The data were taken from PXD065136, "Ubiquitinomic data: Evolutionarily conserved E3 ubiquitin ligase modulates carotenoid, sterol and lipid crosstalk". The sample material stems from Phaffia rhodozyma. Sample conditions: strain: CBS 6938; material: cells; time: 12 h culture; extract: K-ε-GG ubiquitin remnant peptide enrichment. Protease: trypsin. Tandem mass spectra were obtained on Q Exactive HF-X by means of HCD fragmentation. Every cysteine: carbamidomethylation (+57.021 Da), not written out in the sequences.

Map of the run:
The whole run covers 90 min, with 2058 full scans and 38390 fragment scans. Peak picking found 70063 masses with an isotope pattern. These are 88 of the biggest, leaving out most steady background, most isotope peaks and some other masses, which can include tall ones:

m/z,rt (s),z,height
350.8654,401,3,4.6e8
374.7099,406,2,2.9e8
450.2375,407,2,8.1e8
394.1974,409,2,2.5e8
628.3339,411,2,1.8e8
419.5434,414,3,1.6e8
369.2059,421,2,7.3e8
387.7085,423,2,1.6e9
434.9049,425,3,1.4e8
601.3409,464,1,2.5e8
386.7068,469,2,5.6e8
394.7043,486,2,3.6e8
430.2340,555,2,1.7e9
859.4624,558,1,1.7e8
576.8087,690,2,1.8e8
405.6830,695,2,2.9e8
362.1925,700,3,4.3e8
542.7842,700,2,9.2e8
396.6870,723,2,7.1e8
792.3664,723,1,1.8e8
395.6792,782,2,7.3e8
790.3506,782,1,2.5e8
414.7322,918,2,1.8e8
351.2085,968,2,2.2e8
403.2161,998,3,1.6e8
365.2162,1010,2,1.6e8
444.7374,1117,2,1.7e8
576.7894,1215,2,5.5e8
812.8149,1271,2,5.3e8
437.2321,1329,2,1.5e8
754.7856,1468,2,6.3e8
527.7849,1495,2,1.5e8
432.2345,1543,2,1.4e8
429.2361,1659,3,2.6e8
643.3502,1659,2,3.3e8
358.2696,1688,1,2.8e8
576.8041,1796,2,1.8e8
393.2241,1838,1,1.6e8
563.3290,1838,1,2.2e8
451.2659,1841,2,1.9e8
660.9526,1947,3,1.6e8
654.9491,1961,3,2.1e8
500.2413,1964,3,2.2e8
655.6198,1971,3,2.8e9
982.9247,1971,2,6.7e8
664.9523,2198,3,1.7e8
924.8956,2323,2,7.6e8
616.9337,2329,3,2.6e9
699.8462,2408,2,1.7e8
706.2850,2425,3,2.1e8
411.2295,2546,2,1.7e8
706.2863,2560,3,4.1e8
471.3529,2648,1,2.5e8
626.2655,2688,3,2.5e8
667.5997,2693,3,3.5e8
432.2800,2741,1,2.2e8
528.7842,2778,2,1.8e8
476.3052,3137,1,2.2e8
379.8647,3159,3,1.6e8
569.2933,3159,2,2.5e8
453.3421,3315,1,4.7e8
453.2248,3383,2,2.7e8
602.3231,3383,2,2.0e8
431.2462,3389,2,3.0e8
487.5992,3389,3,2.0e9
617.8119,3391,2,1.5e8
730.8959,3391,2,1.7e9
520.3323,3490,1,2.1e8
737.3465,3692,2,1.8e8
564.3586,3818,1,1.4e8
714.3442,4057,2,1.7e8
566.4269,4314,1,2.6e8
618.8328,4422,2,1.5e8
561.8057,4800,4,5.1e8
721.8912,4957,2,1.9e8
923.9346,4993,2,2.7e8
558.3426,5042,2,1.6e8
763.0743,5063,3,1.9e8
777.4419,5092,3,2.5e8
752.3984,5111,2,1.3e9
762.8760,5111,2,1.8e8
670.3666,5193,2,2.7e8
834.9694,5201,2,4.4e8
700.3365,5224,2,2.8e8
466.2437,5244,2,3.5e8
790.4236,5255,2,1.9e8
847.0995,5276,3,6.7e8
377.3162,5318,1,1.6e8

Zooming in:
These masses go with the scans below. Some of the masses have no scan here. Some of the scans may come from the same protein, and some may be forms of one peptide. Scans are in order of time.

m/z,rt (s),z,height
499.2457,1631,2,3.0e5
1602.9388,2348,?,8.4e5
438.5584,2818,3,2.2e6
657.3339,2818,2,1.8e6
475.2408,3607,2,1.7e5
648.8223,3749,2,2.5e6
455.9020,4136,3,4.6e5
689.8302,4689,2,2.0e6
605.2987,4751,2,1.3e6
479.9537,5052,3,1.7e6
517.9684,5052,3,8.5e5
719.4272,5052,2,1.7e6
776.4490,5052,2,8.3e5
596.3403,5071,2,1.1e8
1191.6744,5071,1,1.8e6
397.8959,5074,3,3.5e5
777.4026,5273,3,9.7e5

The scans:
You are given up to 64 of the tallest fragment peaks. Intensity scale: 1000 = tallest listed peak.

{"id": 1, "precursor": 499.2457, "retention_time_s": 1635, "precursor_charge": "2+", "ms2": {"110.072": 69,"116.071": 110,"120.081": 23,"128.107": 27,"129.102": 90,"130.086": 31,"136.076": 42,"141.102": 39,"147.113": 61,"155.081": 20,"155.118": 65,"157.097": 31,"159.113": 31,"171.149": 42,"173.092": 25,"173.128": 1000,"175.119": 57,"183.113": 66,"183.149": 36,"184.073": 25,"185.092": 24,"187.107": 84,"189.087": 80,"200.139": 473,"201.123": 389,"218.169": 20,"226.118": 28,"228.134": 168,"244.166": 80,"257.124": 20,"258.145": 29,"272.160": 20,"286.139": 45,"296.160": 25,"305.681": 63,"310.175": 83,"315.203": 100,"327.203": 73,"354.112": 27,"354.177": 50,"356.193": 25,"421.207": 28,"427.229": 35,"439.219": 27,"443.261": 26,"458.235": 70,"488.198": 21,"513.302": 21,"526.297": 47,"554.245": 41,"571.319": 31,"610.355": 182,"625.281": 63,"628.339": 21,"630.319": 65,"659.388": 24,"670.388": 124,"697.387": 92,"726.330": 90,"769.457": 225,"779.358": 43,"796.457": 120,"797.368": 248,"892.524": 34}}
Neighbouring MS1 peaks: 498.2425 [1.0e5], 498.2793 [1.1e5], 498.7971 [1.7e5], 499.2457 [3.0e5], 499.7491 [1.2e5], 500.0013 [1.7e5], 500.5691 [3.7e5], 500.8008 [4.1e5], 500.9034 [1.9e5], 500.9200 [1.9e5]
Matches:
1. SLATADEYK, probability 0.99
Protein: Elongation factor 3 (A0A0F7SH72, Phaffia rhodozyma)
Assignments:
173.128,a2
201.123,b2
797.368,y7
129.102,y1-H2O
726.330,y6
310.175,y2
244.166,a3
183.113,b2-H2O
625.281,y5
147.113,y1
779.358,y7-H2O
136.076,immonium Y
554.245,y4
130.086,y1-NH3
421.207,y3-H2O
439.219,y3
173.092,internal AT
272.160,b3
155.081,internal AT-H2O

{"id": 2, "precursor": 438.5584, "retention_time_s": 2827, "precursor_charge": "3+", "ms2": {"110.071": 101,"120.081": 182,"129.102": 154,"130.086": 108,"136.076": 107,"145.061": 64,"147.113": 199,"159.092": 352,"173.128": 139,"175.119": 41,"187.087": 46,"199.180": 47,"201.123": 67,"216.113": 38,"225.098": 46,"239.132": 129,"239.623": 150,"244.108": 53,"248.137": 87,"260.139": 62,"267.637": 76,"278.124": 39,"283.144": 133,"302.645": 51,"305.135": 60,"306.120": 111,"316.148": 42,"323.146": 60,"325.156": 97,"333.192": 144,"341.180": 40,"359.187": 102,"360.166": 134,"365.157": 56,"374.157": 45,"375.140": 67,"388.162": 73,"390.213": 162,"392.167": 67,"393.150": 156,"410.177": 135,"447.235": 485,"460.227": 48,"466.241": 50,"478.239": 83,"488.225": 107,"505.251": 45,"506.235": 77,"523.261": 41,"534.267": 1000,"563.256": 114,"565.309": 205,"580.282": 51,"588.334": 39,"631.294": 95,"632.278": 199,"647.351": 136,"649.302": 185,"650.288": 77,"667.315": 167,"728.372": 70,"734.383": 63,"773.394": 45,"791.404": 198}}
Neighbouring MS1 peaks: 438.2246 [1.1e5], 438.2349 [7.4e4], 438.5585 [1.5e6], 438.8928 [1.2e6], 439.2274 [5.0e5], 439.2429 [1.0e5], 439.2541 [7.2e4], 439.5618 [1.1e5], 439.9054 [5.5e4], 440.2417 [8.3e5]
Matches:
1. QGHSIGSLSGGWK, probability 0.99
Protein: Elongation factor 3 (A0A0F7SH72, Phaffia rhodozyma)
Assignments:
534.267,y5
447.235,y4
159.092,immonium W
147.113,y1
791.404,y8
649.302,b7-H2O
667.315,b7
390.213,y3
393.150,b4-NH3
129.102,y1-H2O
333.192,y2
173.128,internal SI-CO
647.351,y6
410.177,b4
563.256,b6-NH3
306.120,b3-NH3
130.086,y1-NH3
110.071,immonium H
325.156,b7-H2O++
506.235,b5-NH3
650.288,b7-NH3
267.637,y5++
388.162,internal SGGW
392.167,b4-H2O
201.123,internal SI
145.061,internal GS
734.383,y7
323.146,b3
305.135,b3-H2O
244.108,internal GW
580.282,b6
225.098,internal HS
505.251,b5-H2O
773.394,y8-H2O
523.261,b5
216.113,internal GW-CO

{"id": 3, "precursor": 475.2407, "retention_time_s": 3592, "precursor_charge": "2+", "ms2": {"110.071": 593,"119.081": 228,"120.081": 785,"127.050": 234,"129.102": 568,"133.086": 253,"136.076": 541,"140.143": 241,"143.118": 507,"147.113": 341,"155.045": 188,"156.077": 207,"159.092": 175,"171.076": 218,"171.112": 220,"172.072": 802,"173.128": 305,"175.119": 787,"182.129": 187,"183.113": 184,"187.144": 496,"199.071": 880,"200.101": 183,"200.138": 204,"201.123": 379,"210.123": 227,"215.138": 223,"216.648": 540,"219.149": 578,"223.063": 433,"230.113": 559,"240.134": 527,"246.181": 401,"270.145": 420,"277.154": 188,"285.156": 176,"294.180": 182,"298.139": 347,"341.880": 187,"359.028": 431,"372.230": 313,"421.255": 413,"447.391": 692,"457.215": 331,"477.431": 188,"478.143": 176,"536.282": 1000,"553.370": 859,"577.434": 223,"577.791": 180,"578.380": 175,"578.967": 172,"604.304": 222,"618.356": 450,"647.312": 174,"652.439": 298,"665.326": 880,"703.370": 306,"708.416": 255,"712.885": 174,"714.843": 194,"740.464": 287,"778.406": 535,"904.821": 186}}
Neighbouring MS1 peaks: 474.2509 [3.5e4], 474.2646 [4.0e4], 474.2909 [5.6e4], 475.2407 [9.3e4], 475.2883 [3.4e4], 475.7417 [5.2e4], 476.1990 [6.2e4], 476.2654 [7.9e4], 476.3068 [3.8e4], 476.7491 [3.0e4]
Matches:
1. GNLEDFVR, probability 0.99
Protein: Elongation factor 3 (A0A0F7SH72, Phaffia rhodozyma)
Assignments:
536.282,y4
665.326,y5
172.072,b2
175.119,y1
120.081,immonium F
778.406,y6
421.255,y3
155.045,b2-NH3
285.156,b3
647.312,y5-H2O

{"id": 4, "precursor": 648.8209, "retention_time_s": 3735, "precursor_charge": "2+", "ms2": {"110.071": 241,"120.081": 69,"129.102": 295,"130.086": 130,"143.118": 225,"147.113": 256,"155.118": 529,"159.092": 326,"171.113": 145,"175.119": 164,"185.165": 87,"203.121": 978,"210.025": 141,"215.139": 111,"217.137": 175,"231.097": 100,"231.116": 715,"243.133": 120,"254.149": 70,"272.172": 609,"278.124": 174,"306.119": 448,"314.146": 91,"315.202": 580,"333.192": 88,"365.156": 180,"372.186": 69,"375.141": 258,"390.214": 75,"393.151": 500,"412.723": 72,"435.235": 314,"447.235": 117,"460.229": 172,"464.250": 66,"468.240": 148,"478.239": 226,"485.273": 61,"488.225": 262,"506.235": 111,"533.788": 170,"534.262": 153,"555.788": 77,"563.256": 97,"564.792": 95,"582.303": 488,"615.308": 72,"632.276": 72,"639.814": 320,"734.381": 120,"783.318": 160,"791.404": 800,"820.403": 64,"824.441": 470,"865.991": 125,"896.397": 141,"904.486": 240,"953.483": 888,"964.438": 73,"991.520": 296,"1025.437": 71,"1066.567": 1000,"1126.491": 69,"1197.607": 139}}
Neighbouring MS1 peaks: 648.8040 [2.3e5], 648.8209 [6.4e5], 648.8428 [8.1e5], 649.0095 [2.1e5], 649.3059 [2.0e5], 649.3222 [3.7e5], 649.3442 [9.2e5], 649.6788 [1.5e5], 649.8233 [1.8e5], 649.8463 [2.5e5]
Against scan 2, the neutral mass is about 17.03 Da lighter. Shared peaks include that scan's y1, y2, y3, y4, y5, y7 and y8. Shifted by that mass: that scan's b3 to 306.119, b4 to 393.151, b5 to 506.235, b6 to 563.256.
Matches:
1. (pyro)-QGHSIGSLSGGWK, probability 0.99
Protein: Elongation factor 3 (A0A0F7SH72, Phaffia rhodozyma)
Assignments:
791.404,y8
393.151,b4
306.119,b3
159.092,immonium W
639.814,precursor-H2O++
991.520,y10
129.102,y1-H2O
488.225,b5-H2O
375.141,b4-H2O
147.113,y1
110.071,immonium H
904.486,y9
478.239,a5
365.156,a4
278.124,a3
534.262,y5
130.086,y1-NH3
734.381,y7
447.235,y4
506.235,b5
563.256,b6
564.792,y11++
333.192,y2
555.788,y11-H2O++
390.214,y3
964.438,b11
632.276,b7-H2O

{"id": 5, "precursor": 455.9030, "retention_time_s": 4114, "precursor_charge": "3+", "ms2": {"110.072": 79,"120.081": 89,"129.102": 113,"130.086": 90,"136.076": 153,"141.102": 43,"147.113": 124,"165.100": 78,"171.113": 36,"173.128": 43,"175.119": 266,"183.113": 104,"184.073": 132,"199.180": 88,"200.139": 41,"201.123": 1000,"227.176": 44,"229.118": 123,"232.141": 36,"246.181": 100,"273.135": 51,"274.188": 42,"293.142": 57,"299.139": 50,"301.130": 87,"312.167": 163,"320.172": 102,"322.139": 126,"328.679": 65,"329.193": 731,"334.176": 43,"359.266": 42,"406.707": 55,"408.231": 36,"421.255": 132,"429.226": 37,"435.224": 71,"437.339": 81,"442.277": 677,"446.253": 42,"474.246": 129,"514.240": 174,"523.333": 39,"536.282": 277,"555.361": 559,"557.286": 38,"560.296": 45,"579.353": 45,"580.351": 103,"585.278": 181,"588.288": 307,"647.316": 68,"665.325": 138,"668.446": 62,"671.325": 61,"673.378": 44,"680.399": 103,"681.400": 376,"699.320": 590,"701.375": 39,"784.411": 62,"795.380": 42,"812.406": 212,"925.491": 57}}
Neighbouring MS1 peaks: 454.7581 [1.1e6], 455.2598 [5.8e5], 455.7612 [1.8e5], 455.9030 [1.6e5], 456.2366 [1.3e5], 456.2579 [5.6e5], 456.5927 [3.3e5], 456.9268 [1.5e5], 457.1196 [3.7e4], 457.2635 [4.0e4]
Relative to scan 3, this peptide measures about 416.22 Da heavier. Recurring here: scan 3's y1, y3, y4 and y5. Shifted by that mass: that scan's b2 to 588.288 (b5 here), b3 to 701.375 (b6 here).
Matches:
1. RYPGNLEDFVR, probability 0.99
Protein: Elongation factor 3 (A0A0F7SH72, Phaffia rhodozyma)
Assignments:
588.288,b5
536.282,y4
175.119,y1
812.406,b7-H2O
136.076,immonium Y
665.325,y5
421.255,y3
474.246,b4
320.172,b2
120.081,immonium F
647.316,y5-H2O
406.707,b7-H2O++
560.296,a5
673.378,a6
446.253,a4
274.188,y2
701.375,b6

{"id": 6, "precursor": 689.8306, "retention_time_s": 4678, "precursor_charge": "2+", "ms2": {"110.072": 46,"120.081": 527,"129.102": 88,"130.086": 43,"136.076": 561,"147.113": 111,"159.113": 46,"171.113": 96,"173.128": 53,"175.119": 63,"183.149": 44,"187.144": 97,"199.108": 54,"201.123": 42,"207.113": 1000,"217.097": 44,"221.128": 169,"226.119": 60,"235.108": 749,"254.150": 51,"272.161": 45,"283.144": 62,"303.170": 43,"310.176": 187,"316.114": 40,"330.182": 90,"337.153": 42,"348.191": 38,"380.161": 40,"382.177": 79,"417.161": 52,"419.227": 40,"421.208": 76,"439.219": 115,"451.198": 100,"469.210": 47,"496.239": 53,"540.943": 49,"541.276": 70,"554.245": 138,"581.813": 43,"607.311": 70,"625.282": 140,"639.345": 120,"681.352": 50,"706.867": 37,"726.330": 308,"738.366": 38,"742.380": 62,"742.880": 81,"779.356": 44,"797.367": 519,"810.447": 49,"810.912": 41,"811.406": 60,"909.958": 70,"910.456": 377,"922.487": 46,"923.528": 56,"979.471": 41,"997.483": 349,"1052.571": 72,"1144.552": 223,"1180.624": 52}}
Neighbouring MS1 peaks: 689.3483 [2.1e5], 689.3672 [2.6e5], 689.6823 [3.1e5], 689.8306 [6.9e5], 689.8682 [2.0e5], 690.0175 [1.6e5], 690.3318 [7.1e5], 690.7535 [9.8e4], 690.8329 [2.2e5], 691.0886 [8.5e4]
Against scan 1, this peptide measures about 381.17 Da heavier. Shared peaks include scan 1's y1, y2, y3, y4, y5, y6 and y7.
Matches:
1. AYFSLATADEYK, probability 0.99
Protein: Elongation factor 3 (A0A0F7SH72, Phaffia rhodozyma)
Assignments:
207.113,a2
235.108,b2
136.076,immonium Y
120.081,immonium F
797.367,y7
910.456,y8
997.483,y9
726.330,y6
1144.552,y10
310.176,y2
625.282,y5
554.245,y4
439.219,y3
147.113,y1
451.198,b4-H2O
330.182,internal FSL-H2O
129.102,y1-H2O
382.177,b3
421.208,y3-H2O
173.128,internal SL-CO
417.161,internal TADE
254.150,internal SLA-H2O
469.210,b4
272.161,internal SLA
217.097,b2-H2O
779.356,y7-H2O
130.086,y1-NH3
201.123,internal SL
979.471,y9-H2O
419.227,internal FSLA
316.114,internal ADE
348.191,internal FSL

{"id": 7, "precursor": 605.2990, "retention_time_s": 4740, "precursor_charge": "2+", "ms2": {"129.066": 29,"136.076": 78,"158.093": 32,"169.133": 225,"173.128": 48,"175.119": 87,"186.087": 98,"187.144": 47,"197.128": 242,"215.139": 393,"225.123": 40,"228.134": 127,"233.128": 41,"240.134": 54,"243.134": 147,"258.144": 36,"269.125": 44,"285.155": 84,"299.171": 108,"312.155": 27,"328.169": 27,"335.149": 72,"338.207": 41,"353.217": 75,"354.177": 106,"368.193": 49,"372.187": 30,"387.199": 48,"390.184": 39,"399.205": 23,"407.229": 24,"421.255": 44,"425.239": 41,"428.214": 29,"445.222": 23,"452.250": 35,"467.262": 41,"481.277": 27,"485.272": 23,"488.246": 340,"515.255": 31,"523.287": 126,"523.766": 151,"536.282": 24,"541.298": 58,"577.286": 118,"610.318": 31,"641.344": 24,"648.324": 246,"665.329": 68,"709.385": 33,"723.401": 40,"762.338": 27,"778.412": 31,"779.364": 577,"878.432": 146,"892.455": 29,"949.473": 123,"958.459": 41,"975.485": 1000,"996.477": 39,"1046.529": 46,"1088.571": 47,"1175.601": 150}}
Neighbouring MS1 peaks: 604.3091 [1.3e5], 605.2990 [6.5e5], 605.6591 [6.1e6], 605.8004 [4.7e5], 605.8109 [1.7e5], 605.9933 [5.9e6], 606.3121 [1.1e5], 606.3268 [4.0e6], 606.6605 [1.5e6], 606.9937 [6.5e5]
Relative to scan 5, the neutral mass is about 156.10 Da lighter. Recurring here: scan 5's y1, y3, y4 and y5.
Matches:
1. YPGNLEDFVR, probability 0.90
Protein: Elongation factor 3 (A0A0F7SH72, Phaffia rhodozyma)
Assignments:
523.766,y9++
949.473,y8
175.119,y1
136.076,immonium Y
665.329,y5
1046.529,y9
421.255,y3
233.128,a2
158.093,y1-NH3
515.255,y9-NH3++
778.412,y6
892.455,y7
536.282,y4

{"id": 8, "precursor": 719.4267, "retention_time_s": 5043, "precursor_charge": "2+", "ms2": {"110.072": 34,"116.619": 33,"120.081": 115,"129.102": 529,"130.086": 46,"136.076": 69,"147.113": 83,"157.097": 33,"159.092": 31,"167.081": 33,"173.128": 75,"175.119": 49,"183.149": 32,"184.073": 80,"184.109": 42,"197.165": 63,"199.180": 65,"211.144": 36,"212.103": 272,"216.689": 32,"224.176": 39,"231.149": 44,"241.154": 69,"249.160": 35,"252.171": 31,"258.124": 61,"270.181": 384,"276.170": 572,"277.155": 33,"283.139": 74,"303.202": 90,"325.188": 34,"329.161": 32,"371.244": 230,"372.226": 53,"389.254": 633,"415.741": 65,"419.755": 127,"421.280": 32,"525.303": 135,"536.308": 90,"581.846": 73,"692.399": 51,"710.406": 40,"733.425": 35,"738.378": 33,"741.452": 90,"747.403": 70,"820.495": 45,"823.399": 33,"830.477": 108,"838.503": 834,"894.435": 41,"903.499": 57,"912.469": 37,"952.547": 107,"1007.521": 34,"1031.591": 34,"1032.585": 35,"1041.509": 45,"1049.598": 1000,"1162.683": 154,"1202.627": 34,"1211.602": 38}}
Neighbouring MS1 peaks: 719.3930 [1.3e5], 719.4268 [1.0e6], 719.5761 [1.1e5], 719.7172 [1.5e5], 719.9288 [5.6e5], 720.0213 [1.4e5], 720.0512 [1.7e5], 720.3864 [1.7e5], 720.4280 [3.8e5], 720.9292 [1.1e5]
Matches:
1. FKLPNPPLLDGVK, probability 0.99
Protein: Elongation factor 3 (A0A0F7SH72, Phaffia rhodozyma)
Assignments:
1049.598,y10
838.503,y8
389.254,b3
276.170,b2
129.102,y1-H2O
212.103,internal PN
371.244,b3-H2O
1162.683,y11
525.303,y10++
419.755,y8++
120.081,immonium F
952.547,y9
741.452,y7
303.202,y3
536.308,internal PPLLD
147.113,y1
581.846,y11++
372.226,b3-NH3
130.086,y1-NH3
820.495,y8-H2O
184.109,internal PN-CO
211.144,internal LP
325.188,internal LPN
1031.591,y10-H2O
157.097,internal GV
183.149,internal LP-CO
421.280,internal PPLL

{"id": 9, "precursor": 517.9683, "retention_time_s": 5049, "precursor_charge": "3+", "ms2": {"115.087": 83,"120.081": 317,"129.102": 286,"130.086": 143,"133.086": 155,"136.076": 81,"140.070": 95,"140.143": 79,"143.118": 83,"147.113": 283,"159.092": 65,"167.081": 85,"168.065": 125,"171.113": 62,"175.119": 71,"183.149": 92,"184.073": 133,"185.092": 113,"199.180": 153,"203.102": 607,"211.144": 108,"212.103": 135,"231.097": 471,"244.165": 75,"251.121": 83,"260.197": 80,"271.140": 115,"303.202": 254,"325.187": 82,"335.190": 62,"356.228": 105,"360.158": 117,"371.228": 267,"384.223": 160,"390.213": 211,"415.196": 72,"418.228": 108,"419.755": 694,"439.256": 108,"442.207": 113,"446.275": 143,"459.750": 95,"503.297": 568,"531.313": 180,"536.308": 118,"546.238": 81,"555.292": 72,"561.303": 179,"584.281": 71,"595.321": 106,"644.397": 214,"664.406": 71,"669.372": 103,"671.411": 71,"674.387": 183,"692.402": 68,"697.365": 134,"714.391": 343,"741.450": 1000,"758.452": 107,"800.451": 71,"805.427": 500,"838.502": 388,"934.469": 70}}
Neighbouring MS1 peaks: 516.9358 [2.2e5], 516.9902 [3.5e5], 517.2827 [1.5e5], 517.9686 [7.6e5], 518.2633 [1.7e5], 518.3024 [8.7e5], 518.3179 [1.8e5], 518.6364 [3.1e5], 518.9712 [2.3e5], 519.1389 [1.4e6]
Against scan 8, the neutral mass is about 114.04 Da heavier. The peaks in common include scan 8's y1, y3, y7, y8 and y8++. Shifted by that mass: scan 8's b2 to 390.213, b3 to 503.297.
Matches:
1. FK(gg)LPNPPLLDGVK, probability 0.99
Protein: Elongation factor 3 (A0A0F7SH72, Phaffia rhodozyma)
Assignments:
741.450,y7
419.755,y8++
503.297,b3
838.502,y8
714.391,b5
120.081,immonium F
129.102,y1-H2O
147.113,y1
371.228,y7++
303.202,y3
644.397,y6
390.213,b2
531.313,y5
130.086,y1-NH3
212.103,internal PN
697.365,b5-NH3
536.308,internal PPLLD
439.256,internal PLLD
211.144,internal LP
418.228,y4
356.228,internal K(gg)L
183.149,internal LP-CO
325.187,internal LPN

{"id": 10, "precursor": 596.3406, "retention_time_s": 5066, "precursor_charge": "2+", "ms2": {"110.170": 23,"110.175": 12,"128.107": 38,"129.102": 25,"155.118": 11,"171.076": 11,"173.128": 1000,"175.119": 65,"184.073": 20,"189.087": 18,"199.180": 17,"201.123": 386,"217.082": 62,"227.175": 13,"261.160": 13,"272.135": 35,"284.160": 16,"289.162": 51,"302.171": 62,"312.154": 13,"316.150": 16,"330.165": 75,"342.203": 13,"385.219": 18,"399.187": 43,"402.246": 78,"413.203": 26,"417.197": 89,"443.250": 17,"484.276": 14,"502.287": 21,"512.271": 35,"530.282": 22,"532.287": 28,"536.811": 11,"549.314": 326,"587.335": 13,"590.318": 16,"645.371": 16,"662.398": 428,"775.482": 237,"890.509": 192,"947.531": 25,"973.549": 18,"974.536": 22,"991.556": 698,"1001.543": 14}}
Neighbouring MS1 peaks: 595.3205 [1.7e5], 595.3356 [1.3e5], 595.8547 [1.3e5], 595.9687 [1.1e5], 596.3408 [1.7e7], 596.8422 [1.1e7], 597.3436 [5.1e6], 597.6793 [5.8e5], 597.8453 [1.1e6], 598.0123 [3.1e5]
Matches:
1. TVTDIIFLNR, probability 0.99
Protein: Elongation factor 3 (A0A0F7SH72, Phaffia rhodozyma)
Assignments:
173.128,a2
991.556,y8
662.398,y5
201.123,b2
549.314,y4
775.482,y6
890.509,y7
417.197,b4
402.246,y3
330.165,internal TDI
175.119,y1
217.082,internal TD
302.171,b3
289.162,y2
399.187,b4-H2O
272.135,y2-NH3
512.271,b5-H2O
532.287,y4-NH3
530.282,b5
974.536,y8-NH3
502.287,a5
385.219,y3-NH3
973.549,y8-H2O
189.087,internal TD-CO
199.180,internal II-CO
443.250,internal TDII
645.371,y5-NH3
284.160,b3-H2O
316.150,internal VTD
587.335,precursor-H2O++
261.160,internal IF
227.175,internal II
312.154,internal TDI-H2O
342.203,internal DII
536.811,y9-H2O++

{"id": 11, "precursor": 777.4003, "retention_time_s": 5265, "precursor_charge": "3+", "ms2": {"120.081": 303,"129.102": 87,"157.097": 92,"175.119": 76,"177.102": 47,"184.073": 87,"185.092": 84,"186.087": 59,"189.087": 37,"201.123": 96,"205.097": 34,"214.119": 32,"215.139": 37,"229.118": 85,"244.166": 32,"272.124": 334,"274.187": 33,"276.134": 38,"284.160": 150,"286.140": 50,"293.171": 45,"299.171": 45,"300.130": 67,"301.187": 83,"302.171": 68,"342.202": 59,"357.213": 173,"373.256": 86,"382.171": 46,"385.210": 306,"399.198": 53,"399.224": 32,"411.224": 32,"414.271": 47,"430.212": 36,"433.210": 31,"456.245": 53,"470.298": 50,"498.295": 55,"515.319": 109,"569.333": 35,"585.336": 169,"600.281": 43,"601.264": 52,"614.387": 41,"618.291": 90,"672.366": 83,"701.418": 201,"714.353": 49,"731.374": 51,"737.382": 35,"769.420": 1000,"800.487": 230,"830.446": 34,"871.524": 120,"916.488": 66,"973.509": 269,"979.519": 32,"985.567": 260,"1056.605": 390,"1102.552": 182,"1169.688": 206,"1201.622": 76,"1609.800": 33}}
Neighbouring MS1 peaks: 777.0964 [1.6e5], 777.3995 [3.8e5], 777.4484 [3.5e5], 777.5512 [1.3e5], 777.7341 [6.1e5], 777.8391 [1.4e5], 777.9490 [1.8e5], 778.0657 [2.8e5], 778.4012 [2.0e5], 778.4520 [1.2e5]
Matches:
1. STLMNAIVNGQVEGFPSPDVVR, probability 0.99
Protein: Elongation factor 3 (A0A0F7SH72, Phaffia rhodozyma)
Assignments:
769.420,y7
385.210,y7++
120.081,immonium F
973.509,y9
1102.552,y10
585.336,y5
284.160,b3-H2O
201.123,internal VE-CO
157.097,internal PS-CO
618.291,b6
373.256,y3
229.118,internal VE
185.092,internal PS
672.366,y6
1201.622,y11
175.119,y1
302.171,b3
300.130,internal NGQ
916.488,y8
186.087,internal NA
399.198,internal VNGQ
601.264,b6-NH3
731.374,b7
286.140,internal VEG
714.353,b7-NH3
177.102,internal GF-CO
293.171,y5++
299.171,internal NAI
600.281,b6-H2O
215.139,internal TL
189.087,b2
430.212,internal LMNA
205.097,internal GF
830.446,b8
274.187,y2
214.119,internal VN
411.224,internal PDVV
433.210,b4

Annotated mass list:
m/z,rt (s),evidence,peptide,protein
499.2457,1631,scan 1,SLATADEYK,Elongation factor 3 (A0A0F7SH72)
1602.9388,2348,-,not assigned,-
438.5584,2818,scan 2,QGHSIGSLSGGWK,Elongation factor 3 (A0A0F7SH72)
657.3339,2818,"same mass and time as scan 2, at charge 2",QGHSIGSLSGGWK,Elongation factor 3 (A0A0F7SH72)
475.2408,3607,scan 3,GNLEDFVR,Elongation factor 3 (A0A0F7SH72)
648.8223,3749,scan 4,(pyro)-QGHSIGSLSGGWK,Elongation factor 3 (A0A0F7SH72)
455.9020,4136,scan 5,RYPGNLEDFVR,Elongation factor 3 (A0A0F7SH72)
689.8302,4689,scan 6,AYFSLATADEYK,Elongation factor 3 (A0A0F7SH72)
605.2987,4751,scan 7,YPGNLEDFVR,Elongation factor 3 (A0A0F7SH72)
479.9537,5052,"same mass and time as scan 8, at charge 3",FKLPNPPLLDGVK,Elongation factor 3 (A0A0F7SH72)
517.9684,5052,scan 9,FK(gg)LPNPPLLDGVK,Elongation factor 3 (A0A0F7SH72)
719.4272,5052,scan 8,FKLPNPPLLDGVK,Elongation factor 3 (A0A0F7SH72)
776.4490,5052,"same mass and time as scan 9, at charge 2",FK(gg)LPNPPLLDGVK,Elongation factor 3 (A0A0F7SH72)
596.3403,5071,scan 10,TVTDIIFLNR,Elongation factor 3 (A0A0F7SH72)
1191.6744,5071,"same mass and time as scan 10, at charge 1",TVTDIIFLNR,Elongation factor 3 (A0A0F7SH72)
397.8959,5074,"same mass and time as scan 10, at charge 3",TVTDIIFLNR,Elongation factor 3 (A0A0F7SH72)
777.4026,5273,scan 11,STLMNAIVNGQVEGFPSPDVVR,Elongation factor 3 (A0A0F7SH72)

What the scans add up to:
- Scans 1, 2, 3, 4, 5, 6, 7, 8, 9, 10 and 11: 9 peptides of Elongation factor 3 (A0A0F7SH72, Phaffia rhodozyma). These scans cover residues 469-490, 540-552, 610-619, 624-634 and 641-665 of its 1040 residues.